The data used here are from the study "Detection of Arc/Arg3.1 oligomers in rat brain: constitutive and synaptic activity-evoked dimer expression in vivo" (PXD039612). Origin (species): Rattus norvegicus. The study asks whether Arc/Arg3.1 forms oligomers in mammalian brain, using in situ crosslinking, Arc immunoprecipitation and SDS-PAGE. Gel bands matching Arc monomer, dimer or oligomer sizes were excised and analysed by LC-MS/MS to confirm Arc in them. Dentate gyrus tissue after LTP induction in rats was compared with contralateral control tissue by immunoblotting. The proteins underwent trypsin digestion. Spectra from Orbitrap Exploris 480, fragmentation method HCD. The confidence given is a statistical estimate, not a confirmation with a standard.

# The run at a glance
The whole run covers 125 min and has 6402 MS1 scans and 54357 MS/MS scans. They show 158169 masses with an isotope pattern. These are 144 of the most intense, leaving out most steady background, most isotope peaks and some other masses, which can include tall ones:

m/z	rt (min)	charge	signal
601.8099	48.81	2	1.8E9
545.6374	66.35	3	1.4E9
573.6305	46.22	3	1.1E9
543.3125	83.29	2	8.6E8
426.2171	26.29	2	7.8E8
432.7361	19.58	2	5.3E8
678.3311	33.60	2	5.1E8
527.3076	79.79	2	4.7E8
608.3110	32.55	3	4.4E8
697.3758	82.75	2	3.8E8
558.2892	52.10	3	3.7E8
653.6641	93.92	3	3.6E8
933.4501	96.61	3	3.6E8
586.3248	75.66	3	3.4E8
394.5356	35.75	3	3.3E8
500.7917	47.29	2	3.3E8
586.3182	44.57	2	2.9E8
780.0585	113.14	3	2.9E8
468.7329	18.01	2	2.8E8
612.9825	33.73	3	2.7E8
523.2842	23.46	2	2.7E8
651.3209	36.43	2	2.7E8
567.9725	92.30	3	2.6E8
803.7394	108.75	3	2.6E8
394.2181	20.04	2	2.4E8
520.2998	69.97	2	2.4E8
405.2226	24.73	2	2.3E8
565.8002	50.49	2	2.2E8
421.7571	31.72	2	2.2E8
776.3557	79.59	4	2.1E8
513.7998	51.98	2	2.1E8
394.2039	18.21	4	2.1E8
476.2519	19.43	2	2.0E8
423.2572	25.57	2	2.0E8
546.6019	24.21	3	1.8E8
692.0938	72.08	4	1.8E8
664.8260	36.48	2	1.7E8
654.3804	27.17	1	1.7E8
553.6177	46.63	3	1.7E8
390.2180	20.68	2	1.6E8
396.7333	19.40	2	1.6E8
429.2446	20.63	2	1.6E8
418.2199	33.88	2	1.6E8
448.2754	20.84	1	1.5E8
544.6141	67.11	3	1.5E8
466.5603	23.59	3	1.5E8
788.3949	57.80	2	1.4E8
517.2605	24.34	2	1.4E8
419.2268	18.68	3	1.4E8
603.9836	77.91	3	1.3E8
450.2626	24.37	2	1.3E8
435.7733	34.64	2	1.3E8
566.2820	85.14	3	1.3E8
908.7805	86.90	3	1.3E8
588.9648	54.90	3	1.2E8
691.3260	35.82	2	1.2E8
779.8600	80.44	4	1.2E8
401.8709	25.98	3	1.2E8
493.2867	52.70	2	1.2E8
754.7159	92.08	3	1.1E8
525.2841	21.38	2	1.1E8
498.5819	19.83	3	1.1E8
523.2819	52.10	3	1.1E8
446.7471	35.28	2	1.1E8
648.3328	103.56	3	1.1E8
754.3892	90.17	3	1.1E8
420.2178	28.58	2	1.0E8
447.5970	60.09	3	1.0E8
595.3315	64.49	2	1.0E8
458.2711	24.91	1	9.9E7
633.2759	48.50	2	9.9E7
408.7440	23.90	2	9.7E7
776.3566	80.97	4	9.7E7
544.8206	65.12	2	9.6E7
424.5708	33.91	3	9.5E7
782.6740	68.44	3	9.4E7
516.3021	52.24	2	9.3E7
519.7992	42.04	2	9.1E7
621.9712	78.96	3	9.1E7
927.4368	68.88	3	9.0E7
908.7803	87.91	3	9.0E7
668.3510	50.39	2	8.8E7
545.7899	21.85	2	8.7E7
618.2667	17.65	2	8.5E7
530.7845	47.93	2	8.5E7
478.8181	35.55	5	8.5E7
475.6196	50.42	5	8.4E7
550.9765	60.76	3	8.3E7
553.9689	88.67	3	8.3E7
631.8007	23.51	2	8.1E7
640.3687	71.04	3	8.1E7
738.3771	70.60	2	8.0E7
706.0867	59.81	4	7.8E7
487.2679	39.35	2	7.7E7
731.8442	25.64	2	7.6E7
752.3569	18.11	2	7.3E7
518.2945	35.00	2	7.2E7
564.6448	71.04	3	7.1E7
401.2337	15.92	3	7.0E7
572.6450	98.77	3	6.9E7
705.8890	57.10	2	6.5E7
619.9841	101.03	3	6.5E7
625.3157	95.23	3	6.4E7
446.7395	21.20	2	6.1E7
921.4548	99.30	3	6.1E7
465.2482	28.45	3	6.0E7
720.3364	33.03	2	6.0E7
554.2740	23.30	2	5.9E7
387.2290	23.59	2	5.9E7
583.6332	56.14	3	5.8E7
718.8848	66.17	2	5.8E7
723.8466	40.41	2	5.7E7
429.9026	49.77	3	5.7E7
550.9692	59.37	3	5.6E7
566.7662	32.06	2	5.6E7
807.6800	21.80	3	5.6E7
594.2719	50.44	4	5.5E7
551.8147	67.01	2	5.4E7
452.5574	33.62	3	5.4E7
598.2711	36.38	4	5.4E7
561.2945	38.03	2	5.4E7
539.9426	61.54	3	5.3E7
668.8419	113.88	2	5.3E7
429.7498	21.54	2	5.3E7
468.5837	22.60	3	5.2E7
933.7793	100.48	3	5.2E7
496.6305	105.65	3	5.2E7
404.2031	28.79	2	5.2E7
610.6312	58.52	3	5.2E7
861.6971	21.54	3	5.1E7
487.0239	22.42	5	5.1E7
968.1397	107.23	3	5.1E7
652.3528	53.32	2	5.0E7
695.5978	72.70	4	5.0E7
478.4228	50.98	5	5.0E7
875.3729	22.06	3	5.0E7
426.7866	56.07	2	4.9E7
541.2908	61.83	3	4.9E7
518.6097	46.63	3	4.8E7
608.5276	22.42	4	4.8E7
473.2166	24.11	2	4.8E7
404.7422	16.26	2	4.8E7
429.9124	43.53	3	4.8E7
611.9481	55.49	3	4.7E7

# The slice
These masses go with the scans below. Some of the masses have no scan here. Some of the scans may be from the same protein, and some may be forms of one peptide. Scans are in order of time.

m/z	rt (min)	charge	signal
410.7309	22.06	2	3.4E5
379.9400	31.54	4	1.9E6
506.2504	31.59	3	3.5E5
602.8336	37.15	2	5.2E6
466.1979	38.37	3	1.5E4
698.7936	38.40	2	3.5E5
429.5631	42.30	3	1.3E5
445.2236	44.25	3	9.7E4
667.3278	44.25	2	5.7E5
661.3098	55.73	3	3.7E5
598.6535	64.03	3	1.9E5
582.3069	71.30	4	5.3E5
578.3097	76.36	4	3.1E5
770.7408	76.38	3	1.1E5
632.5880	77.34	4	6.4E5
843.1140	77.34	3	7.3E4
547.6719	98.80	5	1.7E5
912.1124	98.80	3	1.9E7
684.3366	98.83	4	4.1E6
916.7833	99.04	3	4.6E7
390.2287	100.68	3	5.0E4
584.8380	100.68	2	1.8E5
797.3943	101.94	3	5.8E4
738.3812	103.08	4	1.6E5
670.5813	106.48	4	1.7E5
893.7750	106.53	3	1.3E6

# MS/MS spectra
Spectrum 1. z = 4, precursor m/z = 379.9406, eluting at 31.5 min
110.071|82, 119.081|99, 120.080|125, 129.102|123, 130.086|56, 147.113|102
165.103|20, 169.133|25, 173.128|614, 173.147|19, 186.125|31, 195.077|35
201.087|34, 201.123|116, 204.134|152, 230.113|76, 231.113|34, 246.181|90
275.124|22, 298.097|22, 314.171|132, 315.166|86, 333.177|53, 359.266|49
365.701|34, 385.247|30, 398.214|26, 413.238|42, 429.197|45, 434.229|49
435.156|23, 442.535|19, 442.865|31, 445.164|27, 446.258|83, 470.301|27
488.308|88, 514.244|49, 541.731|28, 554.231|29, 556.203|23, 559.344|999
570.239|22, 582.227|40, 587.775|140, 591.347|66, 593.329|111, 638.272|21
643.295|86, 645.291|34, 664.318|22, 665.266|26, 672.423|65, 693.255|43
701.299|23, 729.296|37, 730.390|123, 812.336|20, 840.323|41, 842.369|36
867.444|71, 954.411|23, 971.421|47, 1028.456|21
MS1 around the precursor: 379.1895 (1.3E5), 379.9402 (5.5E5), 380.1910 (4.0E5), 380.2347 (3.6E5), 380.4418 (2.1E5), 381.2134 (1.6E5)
Ranking: {"ITQFC[+57.0215]HHFLEGK": "very strong"}
Interpreted peaks:
m/z 147.113: y1
m/z 204.134: y2
m/z 333.177: y3
m/z 446.258: y4
m/z 593.329: y5
m/z 730.390: y6
m/z 365.701: y6²⁺
m/z 867.444: y7
m/z 434.229: y7²⁺
m/z 514.244: y8²⁺
m/z 587.775: y9²⁺
m/z 129.102: y1-H2O
m/z 130.086: y1-NH3
m/z 186.125: y2-H2O
m/z 315.166: y3-H2O
m/z 643.295: y10-NH3²⁺
m/z 435.156: internal-C[+57.0215]HH
m/z 445.164: internal-FC[+57.0215]H
m/z 582.227: internal-FC[+57.0215]HH
m/z 110.071: immonium H
m/z 120.080: immonium F

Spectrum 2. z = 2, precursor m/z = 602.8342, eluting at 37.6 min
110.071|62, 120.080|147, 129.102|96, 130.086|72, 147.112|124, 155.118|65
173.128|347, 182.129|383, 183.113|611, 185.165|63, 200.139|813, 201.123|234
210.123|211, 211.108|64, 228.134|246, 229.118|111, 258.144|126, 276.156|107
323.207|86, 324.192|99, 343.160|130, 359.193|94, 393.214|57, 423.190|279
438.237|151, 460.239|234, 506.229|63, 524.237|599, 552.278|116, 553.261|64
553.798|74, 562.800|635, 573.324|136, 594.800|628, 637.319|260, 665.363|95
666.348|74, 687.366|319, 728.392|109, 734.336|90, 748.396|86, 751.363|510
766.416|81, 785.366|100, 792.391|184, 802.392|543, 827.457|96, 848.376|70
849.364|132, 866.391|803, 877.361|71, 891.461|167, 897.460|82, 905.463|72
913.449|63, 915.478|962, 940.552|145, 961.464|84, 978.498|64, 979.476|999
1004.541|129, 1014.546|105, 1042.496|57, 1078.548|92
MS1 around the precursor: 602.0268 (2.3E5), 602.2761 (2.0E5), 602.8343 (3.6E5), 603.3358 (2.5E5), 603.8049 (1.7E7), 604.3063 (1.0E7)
Ranking: {"TVIVNM[+15.9949]VDVAK": "strong"}
Interpreted peaks:
m/z 147.112: y1
m/z 792.391: y7
m/z 891.461: y8
m/z 1004.541: y9
m/z 201.123: b2
m/z 129.102: y1-H2O
m/z 130.086: y1-NH3
m/z 200.139: y2-H2O
m/z 728.392: y7-CH4SO
m/z 827.457: y8-CH4SO
m/z 183.113: b2-H2O
m/z 173.128: a2
Likely co-fragmented peptide: QVLDNLTM[+15.9949]EK [z=2] - b2 228.134, y2 276.156, y3 423.190, y4 524.237, y5 637.319, y6 751.363, y7 866.391, y8 979.476, y9 1078.548

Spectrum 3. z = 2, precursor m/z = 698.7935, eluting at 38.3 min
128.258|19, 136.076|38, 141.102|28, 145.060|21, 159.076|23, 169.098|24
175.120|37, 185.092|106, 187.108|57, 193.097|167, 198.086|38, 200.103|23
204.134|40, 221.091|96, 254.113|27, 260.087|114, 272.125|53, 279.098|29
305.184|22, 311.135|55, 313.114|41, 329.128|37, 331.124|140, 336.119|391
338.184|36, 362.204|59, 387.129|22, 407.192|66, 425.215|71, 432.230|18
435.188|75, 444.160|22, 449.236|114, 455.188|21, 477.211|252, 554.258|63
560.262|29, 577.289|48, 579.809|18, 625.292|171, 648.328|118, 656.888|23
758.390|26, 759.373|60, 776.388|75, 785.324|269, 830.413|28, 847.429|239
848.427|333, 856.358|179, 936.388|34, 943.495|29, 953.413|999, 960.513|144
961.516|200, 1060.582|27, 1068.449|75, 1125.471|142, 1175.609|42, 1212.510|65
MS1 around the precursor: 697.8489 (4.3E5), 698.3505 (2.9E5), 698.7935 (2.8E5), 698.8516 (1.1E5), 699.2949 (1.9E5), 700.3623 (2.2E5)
Ranking: {"[+42.0106]-AASGDPAC[+57.0215]AESYR": "very strong"}
Interpreted peaks:
m/z 175.120: y1
m/z 338.184: y2
m/z 425.215: y3
m/z 554.258: y4
m/z 625.292: y5
m/z 785.324: y6
m/z 856.358: y7
m/z 953.413: y8
m/z 477.211: y8²⁺
m/z 1068.449: y9
m/z 1125.471: y10
m/z 1212.510: y11
m/z 185.092: b2
m/z 272.125: b3
m/z 936.388: y8-NH3
m/z 254.113: b3-H2O
m/z 311.135: b4-H2O
m/z 141.102: internal-PA-CO
m/z 145.060: internal-SG
m/z 159.076: internal-AS
m/z 169.098: internal-PA
m/z 260.087: internal-SGD
m/z 329.128: internal-PAC[+57.0215]
m/z 331.124: internal-ASGD
m/z 136.076: immonium Y
Likely co-fragmented peptide: GYDVIAQAQSGTGK [z=2] - y2 204.134, b2 221.091, y3 305.184, b3 336.119, y4 362.204, b4 435.188, y5 449.236, y7 648.328, y8 776.388, y9 847.429, y10 960.513

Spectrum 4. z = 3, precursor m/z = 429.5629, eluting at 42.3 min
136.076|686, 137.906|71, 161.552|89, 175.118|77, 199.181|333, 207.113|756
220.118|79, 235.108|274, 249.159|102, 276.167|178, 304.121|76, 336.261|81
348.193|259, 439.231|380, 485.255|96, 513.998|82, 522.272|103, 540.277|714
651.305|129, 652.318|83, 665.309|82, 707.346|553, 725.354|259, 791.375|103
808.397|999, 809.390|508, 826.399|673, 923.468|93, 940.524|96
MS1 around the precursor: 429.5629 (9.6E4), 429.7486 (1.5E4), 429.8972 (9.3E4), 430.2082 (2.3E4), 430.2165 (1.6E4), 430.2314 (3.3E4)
Ranking: {"AYIITGQTYTR": "very strong"}
Interpreted peaks:
m/z 175.118: y1
m/z 276.167: y2
m/z 439.231: y3
m/z 220.118: y3²⁺
m/z 540.277: y4
m/z 725.354: y6
m/z 826.399: y7
m/z 235.108: b2
m/z 348.193: b3
m/z 522.272: y4-H2O
m/z 651.305: y5-NH3
m/z 707.346: y6-H2O
m/z 808.397: y7-H2O
m/z 809.390: y7-NH3
m/z 207.113: a2
m/z 136.076: immonium Y

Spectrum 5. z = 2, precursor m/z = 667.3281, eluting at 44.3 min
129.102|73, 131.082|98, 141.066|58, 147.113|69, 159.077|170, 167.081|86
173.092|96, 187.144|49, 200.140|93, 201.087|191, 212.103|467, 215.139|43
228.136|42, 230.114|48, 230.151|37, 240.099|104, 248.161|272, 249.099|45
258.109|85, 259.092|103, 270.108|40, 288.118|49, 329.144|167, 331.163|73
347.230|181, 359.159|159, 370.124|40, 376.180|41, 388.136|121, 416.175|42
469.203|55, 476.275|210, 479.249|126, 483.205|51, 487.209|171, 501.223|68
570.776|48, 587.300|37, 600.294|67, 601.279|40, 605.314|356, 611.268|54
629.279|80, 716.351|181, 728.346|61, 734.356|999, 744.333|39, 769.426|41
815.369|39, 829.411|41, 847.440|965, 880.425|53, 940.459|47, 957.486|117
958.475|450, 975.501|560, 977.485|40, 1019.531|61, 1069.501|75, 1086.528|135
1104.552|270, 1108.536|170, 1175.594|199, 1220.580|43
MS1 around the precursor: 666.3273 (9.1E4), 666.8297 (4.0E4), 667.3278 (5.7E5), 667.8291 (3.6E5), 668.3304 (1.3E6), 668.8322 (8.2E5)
Ranking: {"ASAEQIEEEVTK": "very strong"}
Interpreted peaks:
m/z 147.113: y1
m/z 248.161: y2
m/z 347.230: y3
m/z 476.275: y4
m/z 605.314: y5
m/z 734.356: y6
m/z 847.440: y7
m/z 975.501: y8
m/z 1104.552: y9
m/z 1175.594: y10
m/z 159.077: b2
m/z 230.114: b3
m/z 359.159: b4
m/z 487.209: b5
m/z 600.294: b6
m/z 129.102: y1-H2O
m/z 230.151: y2-H2O
m/z 587.300: y5-H2O
m/z 716.351: y6-H2O
m/z 957.486: y8-H2O
m/z 958.475: y8-NH3
m/z 479.249: y8-H2O²⁺
m/z 1086.528: y9-H2O
m/z 141.066: b2-H2O
m/z 212.103: b3-H2O
m/z 469.203: b5-H2O
m/z 131.082: a2
m/z 331.163: a4
m/z 173.092: internal-AE-CO
m/z 201.087: internal-AE
m/z 240.099: internal-EQ-H2O
m/z 258.109: internal-EQ
m/z 259.092: internal-EE
m/z 270.108: internal-SAE-H2O
m/z 288.118: internal-SAE
m/z 329.144: internal-AEQ
m/z 370.124: internal-EEE-H2O
m/z 388.136: internal-EEE
m/z 416.175: internal-SAEQ
m/z 501.223: internal-IEEE

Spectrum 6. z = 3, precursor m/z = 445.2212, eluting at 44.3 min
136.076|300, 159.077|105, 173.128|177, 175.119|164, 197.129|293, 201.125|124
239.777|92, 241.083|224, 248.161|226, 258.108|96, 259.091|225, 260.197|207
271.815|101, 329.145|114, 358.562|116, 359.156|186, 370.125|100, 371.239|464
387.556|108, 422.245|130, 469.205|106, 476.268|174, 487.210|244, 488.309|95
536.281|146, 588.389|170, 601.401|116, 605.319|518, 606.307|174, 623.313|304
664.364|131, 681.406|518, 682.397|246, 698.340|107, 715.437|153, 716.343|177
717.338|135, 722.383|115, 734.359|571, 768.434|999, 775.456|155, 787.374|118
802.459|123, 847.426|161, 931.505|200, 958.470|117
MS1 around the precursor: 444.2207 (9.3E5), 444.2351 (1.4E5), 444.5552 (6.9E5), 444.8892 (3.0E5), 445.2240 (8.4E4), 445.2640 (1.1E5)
The same neutral mass as scan 5, at another charge and at about the same time. Shared peaks include scan 5's b2, b4, b5, y2, y4, y5, y6 and y7.
Ranking: {"ASAEQIEEEVTK": "very strong"}
Interpreted peaks:
m/z 248.161: y2
m/z 476.268: y4
m/z 605.319: y5
m/z 734.359: y6
m/z 847.426: y7
m/z 159.077: b2
m/z 359.156: b4
m/z 487.210: b5
m/z 716.343: y6-H2O
m/z 717.338: y6-NH3
m/z 958.470: y8-NH3
m/z 469.205: b5-H2O
m/z 329.145: internal-AEQ

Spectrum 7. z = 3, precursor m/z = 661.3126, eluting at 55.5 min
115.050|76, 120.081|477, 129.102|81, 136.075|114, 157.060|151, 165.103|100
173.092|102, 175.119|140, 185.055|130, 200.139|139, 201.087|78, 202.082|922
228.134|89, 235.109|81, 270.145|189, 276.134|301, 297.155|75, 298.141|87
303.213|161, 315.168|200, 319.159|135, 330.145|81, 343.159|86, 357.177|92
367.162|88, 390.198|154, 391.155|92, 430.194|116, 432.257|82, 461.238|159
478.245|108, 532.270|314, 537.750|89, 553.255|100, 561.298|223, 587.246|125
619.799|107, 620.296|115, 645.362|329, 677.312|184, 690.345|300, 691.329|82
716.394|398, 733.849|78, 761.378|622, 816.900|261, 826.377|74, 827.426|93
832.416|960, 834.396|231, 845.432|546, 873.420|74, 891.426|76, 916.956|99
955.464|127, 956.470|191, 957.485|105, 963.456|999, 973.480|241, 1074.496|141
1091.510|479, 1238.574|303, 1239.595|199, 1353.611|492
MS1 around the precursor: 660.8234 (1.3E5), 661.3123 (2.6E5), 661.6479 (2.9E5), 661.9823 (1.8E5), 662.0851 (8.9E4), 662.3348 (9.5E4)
Ranking: {"SNLSNIDFQMAAEEEKR": "very strong"}
Interpreted peaks:
m/z 175.119: y1
m/z 303.213: y2
m/z 432.257: y3
m/z 561.298: y4
m/z 690.345: y5
m/z 761.378: y6
m/z 832.416: y7
m/z 963.456: y8
m/z 1091.510: y9
m/z 1238.574: y10
m/z 619.799: y10²⁺
m/z 1353.611: y11
m/z 677.312: y11²⁺
m/z 733.849: y12²⁺
m/z 834.396: y14²⁺
m/z 202.082: b2
m/z 315.168: b3
m/z 891.426: b8
m/z 1074.496: y9-NH3
m/z 537.750: y9-NH3²⁺
m/z 185.055: b2-NH3
m/z 297.155: b3-H2O
m/z 298.141: b3-NH3
m/z 873.420: b8-H2O
m/z 200.139: internal-NL-CO
m/z 228.134: internal-NL
m/z 276.134: internal-FQ
m/z 343.159: internal-NID
m/z 430.194: internal-SNID
m/z 120.081: immonium F
m/z 620.296: y10²⁺+i
Likely co-fragmented peptide: EAFQEALAAAGDK [z=2] - b2 201.087, y3 319.159, y4 390.198, y5 461.238, y6 532.270, y8 716.394, y9 845.432

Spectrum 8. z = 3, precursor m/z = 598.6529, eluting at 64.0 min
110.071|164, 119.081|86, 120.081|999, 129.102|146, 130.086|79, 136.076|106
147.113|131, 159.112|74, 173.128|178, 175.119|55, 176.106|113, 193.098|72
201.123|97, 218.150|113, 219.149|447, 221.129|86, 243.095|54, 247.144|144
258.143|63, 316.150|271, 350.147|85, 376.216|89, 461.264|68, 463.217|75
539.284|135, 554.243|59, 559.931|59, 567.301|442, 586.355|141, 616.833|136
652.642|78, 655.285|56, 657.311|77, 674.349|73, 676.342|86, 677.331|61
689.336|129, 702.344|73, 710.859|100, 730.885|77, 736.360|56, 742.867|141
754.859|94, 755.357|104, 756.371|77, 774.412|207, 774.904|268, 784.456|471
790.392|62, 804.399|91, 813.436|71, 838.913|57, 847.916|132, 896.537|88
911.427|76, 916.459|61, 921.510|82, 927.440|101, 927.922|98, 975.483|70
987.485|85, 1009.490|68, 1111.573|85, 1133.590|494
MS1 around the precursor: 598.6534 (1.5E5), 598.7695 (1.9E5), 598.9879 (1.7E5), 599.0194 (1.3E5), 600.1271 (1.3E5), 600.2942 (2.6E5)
Ranking: {"VFSLDVPDHPTPTGLAK": "very strong"}
Interpreted peaks:
m/z 147.113: y1
m/z 218.150: y2
m/z 586.355: y6
m/z 784.456: y8
m/z 921.510: y9
m/z 461.264: y9²⁺
m/z 1133.590: y11
m/z 567.301: y11²⁺
m/z 616.833: y12²⁺
m/z 674.349: y13²⁺
m/z 730.885: y14²⁺
m/z 774.412: y15²⁺
m/z 247.144: b2
m/z 129.102: y1-H2O
m/z 130.086: y1-NH3
m/z 201.123: y2-NH3
m/z 219.149: a2
m/z 316.150: internal-SLD
m/z 350.147: internal-PDH
m/z 463.217: internal-FSLD
m/z 110.071: immonium H
m/z 120.081: immonium F

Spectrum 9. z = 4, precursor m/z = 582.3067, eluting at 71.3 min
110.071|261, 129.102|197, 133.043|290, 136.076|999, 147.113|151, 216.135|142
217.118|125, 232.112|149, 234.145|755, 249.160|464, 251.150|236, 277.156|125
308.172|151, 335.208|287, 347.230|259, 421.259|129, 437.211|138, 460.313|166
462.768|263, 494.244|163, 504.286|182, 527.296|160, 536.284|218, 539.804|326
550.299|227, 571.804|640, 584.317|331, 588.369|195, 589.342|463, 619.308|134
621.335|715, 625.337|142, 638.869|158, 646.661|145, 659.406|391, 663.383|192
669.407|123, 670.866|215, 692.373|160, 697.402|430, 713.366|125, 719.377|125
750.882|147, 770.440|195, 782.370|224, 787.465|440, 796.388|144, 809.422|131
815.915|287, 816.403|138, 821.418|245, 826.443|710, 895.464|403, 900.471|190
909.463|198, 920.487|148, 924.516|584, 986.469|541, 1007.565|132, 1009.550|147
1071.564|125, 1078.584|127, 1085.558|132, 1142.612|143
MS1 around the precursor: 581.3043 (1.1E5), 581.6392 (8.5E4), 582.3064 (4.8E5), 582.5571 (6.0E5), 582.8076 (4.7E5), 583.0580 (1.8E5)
Ranking: {"YLLHGLEC[+57.0215]VVAM[+15.9949]HQAQLISK": "very strong"}
Interpreted peaks:
m/z 147.113: y1
m/z 234.145: y2
m/z 347.230: y3
m/z 460.313: y4
m/z 588.369: y5
m/z 659.406: y6
m/z 787.465: y7
m/z 924.516: y8
m/z 462.768: y8²⁺
m/z 1071.564: y9
m/z 536.284: y9²⁺
m/z 1142.612: y10
m/z 571.804: y10²⁺
m/z 621.335: y11²⁺
m/z 670.866: y12²⁺
m/z 750.882: y13²⁺
m/z 900.471: y16²⁺
m/z 277.156: b2
m/z 527.296: b4
m/z 584.317: b5
m/z 697.402: b6
m/z 826.443: b7
m/z 986.469: b8
m/z 1085.558: b9
m/z 129.102: y1-H2O
m/z 216.135: y2-H2O
m/z 217.118: y2-NH3
m/z 770.440: y7-NH3
m/z 1007.565: y9-CH4SO
m/z 504.286: y9-CH4SO²⁺
m/z 539.804: y10-CH4SO²⁺
m/z 638.869: y12-CH4SO²⁺
m/z 249.160: a2
m/z 669.407: a6
m/z 251.150: internal-LH
m/z 308.172: internal-LHG
m/z 421.259: internal-LLHG
m/z 437.211: internal-HGLE
m/z 110.071: immonium H
m/z 133.043: immonium C(cam)
m/z 136.076: immonium Y

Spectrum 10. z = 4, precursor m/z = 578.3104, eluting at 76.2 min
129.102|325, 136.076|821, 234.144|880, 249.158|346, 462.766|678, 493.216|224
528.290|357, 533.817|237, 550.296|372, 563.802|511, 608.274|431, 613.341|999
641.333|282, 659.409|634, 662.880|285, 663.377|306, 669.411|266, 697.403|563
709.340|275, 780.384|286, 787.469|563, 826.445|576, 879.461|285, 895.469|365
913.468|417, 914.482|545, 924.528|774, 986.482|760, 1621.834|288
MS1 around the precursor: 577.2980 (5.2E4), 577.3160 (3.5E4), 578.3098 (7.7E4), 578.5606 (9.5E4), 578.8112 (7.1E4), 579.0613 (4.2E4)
Relative to scan 9, the neutral mass is about 15.99 Da lighter. Shared peaks include that scan's b6, b7, b8, y2, y6, y7, y8 and y8²⁺. Moved by the same mass, divided by the ion's charge: that scan's y9²⁺ to 528.290, y10²⁺ to 563.802, y11²⁺ to 613.341, y12²⁺ to 662.880.
Ranking: {"YLLHGLEC[+57.0215]VVAMHQAQLISK": "very strong"}
Interpreted peaks:
m/z 234.144: y2
m/z 659.409: y6
m/z 787.469: y7
m/z 924.528: y8
m/z 462.766: y8²⁺
m/z 528.290: y9²⁺
m/z 563.802: y10²⁺
m/z 613.341: y11²⁺
m/z 662.880: y12²⁺
m/z 697.403: b6
m/z 826.445: b7
m/z 986.482: b8
m/z 129.102: y1-H2O
m/z 249.158: a2
m/z 669.411: a6
m/z 136.076: immonium Y
m/z 663.377: y12²⁺+i

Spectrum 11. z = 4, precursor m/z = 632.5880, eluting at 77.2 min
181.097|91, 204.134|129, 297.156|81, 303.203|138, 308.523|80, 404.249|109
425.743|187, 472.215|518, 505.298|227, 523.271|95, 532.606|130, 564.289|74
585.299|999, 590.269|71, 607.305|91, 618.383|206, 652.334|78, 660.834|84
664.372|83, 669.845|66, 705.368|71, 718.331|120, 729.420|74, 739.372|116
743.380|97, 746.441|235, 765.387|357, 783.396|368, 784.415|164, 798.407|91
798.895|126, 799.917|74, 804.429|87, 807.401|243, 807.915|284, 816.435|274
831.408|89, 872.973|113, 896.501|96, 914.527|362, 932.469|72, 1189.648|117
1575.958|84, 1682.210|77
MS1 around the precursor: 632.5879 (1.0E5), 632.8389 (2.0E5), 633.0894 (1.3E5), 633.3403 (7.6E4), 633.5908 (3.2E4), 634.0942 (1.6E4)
Ranking: {"ERADLPTLGFTHFQPAQLTTVGK": "very strong"}
Interpreted peaks:
m/z 204.134: y2
m/z 303.203: y3
m/z 404.249: y4
m/z 505.298: y5
m/z 618.383: y6
m/z 746.441: y7
m/z 914.527: y9
m/z 1189.648: y11
m/z 816.435: y15²⁺
m/z 872.973: y16²⁺
m/z 472.215: b4
m/z 585.299: b5
m/z 783.396: b7
m/z 669.845: b12²⁺
m/z 743.380: b13²⁺
m/z 807.401: b14²⁺
m/z 729.420: y7-NH3
m/z 807.915: y15-NH3²⁺
m/z 765.387: b7-H2O
m/z 660.834: b12-H2O²⁺
m/z 798.407: b14-H2O²⁺
m/z 798.895: b14-NH3²⁺
m/z 297.156: internal-QPA

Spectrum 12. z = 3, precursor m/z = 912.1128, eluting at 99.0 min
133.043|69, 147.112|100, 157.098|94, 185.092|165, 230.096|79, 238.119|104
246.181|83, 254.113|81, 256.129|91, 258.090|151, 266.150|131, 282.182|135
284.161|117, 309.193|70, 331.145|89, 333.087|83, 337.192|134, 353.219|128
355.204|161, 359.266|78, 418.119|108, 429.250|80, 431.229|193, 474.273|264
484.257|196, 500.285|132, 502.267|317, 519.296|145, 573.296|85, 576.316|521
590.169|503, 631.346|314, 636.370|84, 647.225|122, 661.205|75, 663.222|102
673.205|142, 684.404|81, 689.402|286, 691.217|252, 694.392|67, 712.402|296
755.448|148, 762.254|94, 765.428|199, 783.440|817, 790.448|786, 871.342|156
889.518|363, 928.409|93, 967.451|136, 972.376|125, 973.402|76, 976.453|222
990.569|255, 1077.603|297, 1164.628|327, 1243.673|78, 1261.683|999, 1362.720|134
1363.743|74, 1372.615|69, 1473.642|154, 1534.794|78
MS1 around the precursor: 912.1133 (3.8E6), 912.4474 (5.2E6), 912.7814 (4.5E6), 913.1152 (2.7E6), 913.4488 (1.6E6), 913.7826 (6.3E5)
Ranking: {"APSVFPLAPC[+57.0215]C[+57.0215]GDTPSSTVTLGC[+57.0215]LVK": "very strong"}
Interpreted peaks:
m/z 147.112: y1
m/z 246.181: y2
m/z 359.266: y3
m/z 519.296: y4
m/z 576.316: y5
m/z 689.402: y6
m/z 790.448: y7
m/z 889.518: y8
m/z 990.569: y9
m/z 1077.603: y10
m/z 1164.628: y11
m/z 1261.683: y12
m/z 631.346: y12²⁺
m/z 1362.720: y13
m/z 1534.794: y15
m/z 976.453: y18²⁺
m/z 256.129: b3
m/z 355.204: b4
m/z 502.267: b5
m/z 712.402: b7
m/z 783.440: b8
m/z 1372.615: b13
m/z 1473.642: b14
m/z 1243.673: y12-H2O
m/z 967.451: y18-H2O²⁺
m/z 238.119: b3-H2O
m/z 337.192: b4-H2O
m/z 484.257: b5-H2O
m/z 694.392: b7-H2O
m/z 765.428: b8-H2O
m/z 474.273: a5
m/z 684.404: a7
m/z 755.448: a8
m/z 157.098: internal-PS-CO
m/z 185.092: internal-PS
m/z 230.096: internal-PC[+57.0215]-CO
m/z 258.090: internal-PC[+57.0215]
m/z 266.150: internal-PSV-H2O
m/z 282.182: internal-PLA
m/z 284.161: internal-PSV
m/z 331.145: internal-LGC[+57.0215]
m/z 333.087: internal-C[+57.0215]GD
m/z 418.119: internal-PC[+57.0215]C[+57.0215]
m/z 429.250: internal-FPLA
m/z 431.229: internal-PSVF
m/z 590.169: internal-PC[+57.0215]C[+57.0215]GD
m/z 691.217: internal-PC[+57.0215]C[+57.0215]GDT
m/z 133.043: immonium C(cam)

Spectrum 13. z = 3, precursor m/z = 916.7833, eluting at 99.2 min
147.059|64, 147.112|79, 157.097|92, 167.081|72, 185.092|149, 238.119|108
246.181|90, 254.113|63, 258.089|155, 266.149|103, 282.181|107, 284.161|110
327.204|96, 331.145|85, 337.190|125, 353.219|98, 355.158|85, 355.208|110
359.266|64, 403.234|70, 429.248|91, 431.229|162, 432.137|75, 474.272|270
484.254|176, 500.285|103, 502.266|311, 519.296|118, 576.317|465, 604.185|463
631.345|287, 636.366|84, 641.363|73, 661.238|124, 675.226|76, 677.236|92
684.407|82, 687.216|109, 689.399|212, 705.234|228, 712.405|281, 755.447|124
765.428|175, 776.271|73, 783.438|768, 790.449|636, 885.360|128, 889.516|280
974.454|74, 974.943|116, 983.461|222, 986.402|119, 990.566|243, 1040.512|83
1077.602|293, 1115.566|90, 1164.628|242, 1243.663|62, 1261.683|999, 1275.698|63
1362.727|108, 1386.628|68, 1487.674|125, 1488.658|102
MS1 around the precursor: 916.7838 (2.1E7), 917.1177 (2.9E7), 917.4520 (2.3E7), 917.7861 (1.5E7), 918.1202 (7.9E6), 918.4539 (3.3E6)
Compared with scan 12, this peptide measures about 14.01 Da heavier. Recurring here: scan 12's y7, y8, y9, y10, y11, y12, y12²⁺ and y13. Shifted by that mass, divided by the ion's charge: scan 12's b13 to 1386.628, b14 to 1487.674, y18²⁺ to 983.461.
Ranking: {"APSVFPLAPC[+57.0215]C[+71.0371]GDTPSSTVTLGC[+57.0215]LVK": "moderate"}
Interpreted peaks:
m/z 147.112: y1
m/z 246.181: y2
m/z 359.266: y3
m/z 519.296: y4
m/z 576.317: y5
m/z 689.399: y6
m/z 790.449: y7
m/z 889.516: y8
m/z 990.566: y9
m/z 1077.602: y10
m/z 1164.628: y11
m/z 1261.683: y12
m/z 631.345: y12²⁺
m/z 1362.727: y13
m/z 983.461: y18²⁺
m/z 502.266: b5
m/z 712.405: b7
m/z 783.438: b8
m/z 1040.512: b10
m/z 1386.628: b13
m/z 1487.674: b14
m/z 1243.663: y12-H2O
m/z 974.454: y18-H2O²⁺
m/z 974.943: y18-NH3²⁺
m/z 238.119: b3-H2O
m/z 337.190: b4-H2O
m/z 484.254: b5-H2O
m/z 765.428: b8-H2O
m/z 474.272: a5
m/z 684.407: a7
m/z 755.447: a8
m/z 157.097: internal-PS-CO
m/z 167.081: internal-PS-H2O
m/z 185.092: internal-PS
m/z 258.089: internal-PC[+57.0215]
m/z 266.149: internal-PSV-H2O
m/z 282.181: internal-PLA
m/z 284.161: internal-PSV
m/z 331.145: internal-LGC[+57.0215]
m/z 429.248: internal-FPLA
m/z 431.229: internal-PSVF
m/z 432.137: internal-PC[+57.0215]C[+71.0371]
m/z 604.185: internal-PC[+57.0215]C[+71.0371]GD
m/z 641.363: internal-PSVFPL
m/z 705.234: internal-PC[+57.0215]C[+71.0371]GDT

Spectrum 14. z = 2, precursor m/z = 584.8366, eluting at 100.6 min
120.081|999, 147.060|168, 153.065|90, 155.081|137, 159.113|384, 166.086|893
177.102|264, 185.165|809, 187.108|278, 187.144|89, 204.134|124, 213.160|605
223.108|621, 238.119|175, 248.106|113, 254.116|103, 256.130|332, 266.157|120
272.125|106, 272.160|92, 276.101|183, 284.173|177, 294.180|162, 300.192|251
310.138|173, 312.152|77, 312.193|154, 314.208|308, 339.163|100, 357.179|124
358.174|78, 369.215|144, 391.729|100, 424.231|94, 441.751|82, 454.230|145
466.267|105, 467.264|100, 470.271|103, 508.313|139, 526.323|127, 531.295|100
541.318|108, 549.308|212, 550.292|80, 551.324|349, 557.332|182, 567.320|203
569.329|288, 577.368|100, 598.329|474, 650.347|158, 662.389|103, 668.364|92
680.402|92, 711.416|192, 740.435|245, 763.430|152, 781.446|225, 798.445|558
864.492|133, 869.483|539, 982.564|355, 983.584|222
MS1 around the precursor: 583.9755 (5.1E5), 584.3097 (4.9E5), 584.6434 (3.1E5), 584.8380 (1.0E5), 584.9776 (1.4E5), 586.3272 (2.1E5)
Ranking: {"SVLASLGASVHK": "very strong"}
Interpreted peaks:
m/z 284.173: y2
m/z 470.271: y4
m/z 598.329: y6
m/z 711.416: y7
m/z 798.445: y8
m/z 869.483: y9
m/z 982.564: y10
m/z 187.108: b2
m/z 300.192: b3
m/z 159.113: a2
m/z 272.160: internal-LAS

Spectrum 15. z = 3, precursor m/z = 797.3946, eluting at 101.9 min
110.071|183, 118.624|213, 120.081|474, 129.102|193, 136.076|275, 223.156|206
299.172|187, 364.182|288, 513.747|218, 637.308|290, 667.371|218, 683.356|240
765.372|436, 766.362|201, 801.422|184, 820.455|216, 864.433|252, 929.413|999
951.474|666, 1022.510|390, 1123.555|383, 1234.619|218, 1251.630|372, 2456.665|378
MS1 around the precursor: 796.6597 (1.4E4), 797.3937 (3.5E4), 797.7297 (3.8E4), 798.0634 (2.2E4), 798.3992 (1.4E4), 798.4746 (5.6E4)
Ranking: {"HLMSLTMDPLQTASVQWFER": "very strong"}
Interpreted peaks:
m/z 637.308: y4
m/z 765.372: y5
m/z 864.433: y6
m/z 951.474: y7
m/z 1022.510: y8
m/z 1123.555: y9
m/z 1251.630: y10
m/z 683.356: b6
m/z 929.413: b8
m/z 513.747: b9²⁺
m/z 364.182: b3-H2O
m/z 223.156: a2
m/z 110.071: immonium H
m/z 120.081: immonium F

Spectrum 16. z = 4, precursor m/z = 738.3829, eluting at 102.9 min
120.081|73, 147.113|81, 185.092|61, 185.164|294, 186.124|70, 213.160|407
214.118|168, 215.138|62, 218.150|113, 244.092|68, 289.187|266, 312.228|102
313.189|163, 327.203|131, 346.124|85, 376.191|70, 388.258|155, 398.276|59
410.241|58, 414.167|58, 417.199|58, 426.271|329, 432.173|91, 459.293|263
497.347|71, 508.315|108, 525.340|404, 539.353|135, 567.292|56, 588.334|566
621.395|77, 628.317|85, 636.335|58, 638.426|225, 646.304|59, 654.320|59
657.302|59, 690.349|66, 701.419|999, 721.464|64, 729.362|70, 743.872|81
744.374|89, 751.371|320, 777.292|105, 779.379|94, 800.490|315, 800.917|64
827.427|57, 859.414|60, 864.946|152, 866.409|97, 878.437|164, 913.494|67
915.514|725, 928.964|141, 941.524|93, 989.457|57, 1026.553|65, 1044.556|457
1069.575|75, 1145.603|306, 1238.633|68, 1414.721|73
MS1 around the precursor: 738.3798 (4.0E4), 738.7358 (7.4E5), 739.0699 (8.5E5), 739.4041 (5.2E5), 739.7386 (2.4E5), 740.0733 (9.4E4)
Ranking: {"IRADAYFSPIHSQLEQLLDPSSFTGR via the M+2 peak": "strong"}
Interpreted peaks:
m/z 567.292: y5
m/z 654.320: y6
m/z 751.371: y7
m/z 376.191: y7²⁺
m/z 866.409: y8
m/z 690.349: b6
m/z 636.335: b11²⁺
m/z 743.872: b13²⁺
m/z 864.946: b15²⁺
m/z 928.964: b16²⁺
m/z 1238.633: y22-NH3²⁺
m/z 120.081: immonium F
m/z 744.374: b13²⁺+i

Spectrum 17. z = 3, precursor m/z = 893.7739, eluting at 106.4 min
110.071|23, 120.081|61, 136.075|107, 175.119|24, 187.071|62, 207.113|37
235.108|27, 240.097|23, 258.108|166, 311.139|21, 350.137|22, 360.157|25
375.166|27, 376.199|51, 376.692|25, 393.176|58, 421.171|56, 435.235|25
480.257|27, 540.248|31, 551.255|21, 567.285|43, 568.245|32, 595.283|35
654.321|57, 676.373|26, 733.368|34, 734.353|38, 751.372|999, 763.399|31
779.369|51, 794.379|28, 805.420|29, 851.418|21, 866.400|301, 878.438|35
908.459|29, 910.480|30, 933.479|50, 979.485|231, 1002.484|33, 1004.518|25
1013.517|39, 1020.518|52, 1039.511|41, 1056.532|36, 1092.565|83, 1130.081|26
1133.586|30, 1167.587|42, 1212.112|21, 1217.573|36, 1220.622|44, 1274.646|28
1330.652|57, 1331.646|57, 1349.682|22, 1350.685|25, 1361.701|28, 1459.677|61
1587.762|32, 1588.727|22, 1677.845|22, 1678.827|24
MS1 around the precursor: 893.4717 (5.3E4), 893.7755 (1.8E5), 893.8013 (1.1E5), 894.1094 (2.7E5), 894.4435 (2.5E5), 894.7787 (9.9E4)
Ranking: {"ADAYFSPIHSQLEQLLDPSSFTGR": "very strong"}
Interpreted peaks:
m/z 175.119: y1
m/z 480.257: y4
m/z 567.285: y5
m/z 654.321: y6
m/z 751.372: y7
m/z 866.400: y8
m/z 979.485: y9
m/z 1092.565: y10
m/z 1220.622: y11
m/z 1349.682: y12
m/z 1677.845: y15
m/z 1056.532: y19²⁺
m/z 1130.081: y20²⁺
m/z 187.071: b2
m/z 258.108: b3
m/z 421.171: b4
m/z 568.245: b5
m/z 1002.484: b9
m/z 1217.573: b11
m/z 1330.652: b12
m/z 1459.677: b13
m/z 1587.762: b14
m/z 794.379: b14²⁺
m/z 1013.517: b18²⁺
m/z 733.368: y7-H2O
m/z 734.353: y7-NH3
m/z 1331.646: y12-H2O
m/z 1004.518: y18-NH3²⁺
m/z 240.097: b3-H2O
m/z 393.176: a4
m/z 540.248: a5
m/z 207.113: internal-AY-CO
m/z 235.108: internal-AY
m/z 311.139: internal-YF
m/z 350.137: internal-DAY
m/z 435.235: internal-SPIH
m/z 676.373: internal-PIHSQL
m/z 110.071: immonium H
m/z 120.081: immonium F
m/z 136.075: immonium Y
m/z 1350.685: y12+i

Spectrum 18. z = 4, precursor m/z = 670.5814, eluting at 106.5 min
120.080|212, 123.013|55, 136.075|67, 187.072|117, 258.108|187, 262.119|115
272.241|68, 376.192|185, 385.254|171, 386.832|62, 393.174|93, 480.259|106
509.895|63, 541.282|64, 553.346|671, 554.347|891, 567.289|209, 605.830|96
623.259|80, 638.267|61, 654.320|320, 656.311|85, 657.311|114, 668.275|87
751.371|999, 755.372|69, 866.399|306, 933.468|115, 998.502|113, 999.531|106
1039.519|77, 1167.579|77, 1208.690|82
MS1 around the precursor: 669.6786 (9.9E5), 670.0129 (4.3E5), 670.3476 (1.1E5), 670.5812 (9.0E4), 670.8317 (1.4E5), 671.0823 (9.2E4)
The same neutral mass as scan 17, in a different charge state and at about the same time. The peaks in common include scan 17's b2, b3, y4, y5, y6, y7 and y8.
Ranking: {"ADAYFSPIHSQLEQLLDPSSFTGR": "strong"}
Interpreted peaks:
m/z 480.259: y4
m/z 567.289: y5
m/z 654.320: y6
m/z 751.371: y7
m/z 376.192: y7²⁺
m/z 866.399: y8
m/z 187.072: b2
m/z 258.108: b3
m/z 657.311: b12-NH3²⁺
m/z 393.174: internal-SFTG
m/z 120.080: immonium F
m/z 136.075: immonium Y

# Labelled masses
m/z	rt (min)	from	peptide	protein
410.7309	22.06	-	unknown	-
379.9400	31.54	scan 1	ITQFC[+57.0215]HHFLEGK	P4hb
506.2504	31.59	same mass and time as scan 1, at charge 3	ITQFC[+57.0215]HHFLEGK	P4hb
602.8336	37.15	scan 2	TVIVNM[+15.9949]VDVAK	Eif5
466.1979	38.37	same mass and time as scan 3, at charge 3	[+42.0106]-AASGDPAC[+57.0215]AESYR	Adsl
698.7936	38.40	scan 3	[+42.0106]-AASGDPAC[+57.0215]AESYR	Adsl
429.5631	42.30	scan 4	AYIITGQTYTR	Adsl
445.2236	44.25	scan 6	ASAEQIEEEVTK	Hars1
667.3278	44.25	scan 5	ASAEQIEEEVTK	Hars1
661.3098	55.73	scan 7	SNLSNIDFQMAAEEEKR	Adsl
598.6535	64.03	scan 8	VFSLDVPDHPTPTGLAK	Elfn2
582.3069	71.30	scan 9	YLLHGLEC[+57.0215]VVAM[+15.9949]HQAQLISK	Eif5
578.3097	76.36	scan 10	YLLHGLEC[+57.0215]VVAMHQAQLISK	Eif5
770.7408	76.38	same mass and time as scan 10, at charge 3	YLLHGLEC[+57.0215]VVAMHQAQLISK	Eif5
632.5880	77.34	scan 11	ERADLPTLGFTHFQPAQLTTVGK	Adsl
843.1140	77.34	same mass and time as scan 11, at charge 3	ERADLPTLGFTHFQPAQLTTVGK	Adsl
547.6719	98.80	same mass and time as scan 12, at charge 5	APSVFPLAPC[+57.0215]C[+57.0215]GDTPSSTVTLGC[+57.0215]LVK	-
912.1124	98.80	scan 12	APSVFPLAPC[+57.0215]C[+57.0215]GDTPSSTVTLGC[+57.0215]LVK	-
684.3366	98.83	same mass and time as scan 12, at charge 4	APSVFPLAPC[+57.0215]C[+57.0215]GDTPSSTVTLGC[+57.0215]LVK	-
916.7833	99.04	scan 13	APSVFPLAPC[+57.0215]C[+71.0371]GDTPSSTVTLGC[+57.0215]LVK (uncertain)	-
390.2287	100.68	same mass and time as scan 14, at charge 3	SVLASLGASVHK	Adsl
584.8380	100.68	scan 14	SVLASLGASVHK	Adsl
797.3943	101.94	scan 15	HLMSLTMDPLQTASVQWFER	Adsl
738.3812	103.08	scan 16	IRADAYFSPIHSQLEQLLDPSSFTGR via the M+2 peak	Adsl
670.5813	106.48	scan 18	ADAYFSPIHSQLEQLLDPSSFTGR	Adsl
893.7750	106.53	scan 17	ADAYFSPIHSQLEQLLDPSSFTGR	Adsl

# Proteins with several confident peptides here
- Scans 2, 9 and 10: 2 peptides of Eukaryotic translation initiation factor 5 (Eif5, Q07205). These scans cover residues 34-44 and 311-330 of its 429 residues.
- Scans 3, 4, 7, 11, 14, 15, 16, 17 and 18: 8 peptides of Adenylosuccinate lyase (Adsl, A6HSY1). These scans cover residues 2-14, 67-83, 148-170, 235-245, 253-264, 310-329 and 427-452 of its 484 residues.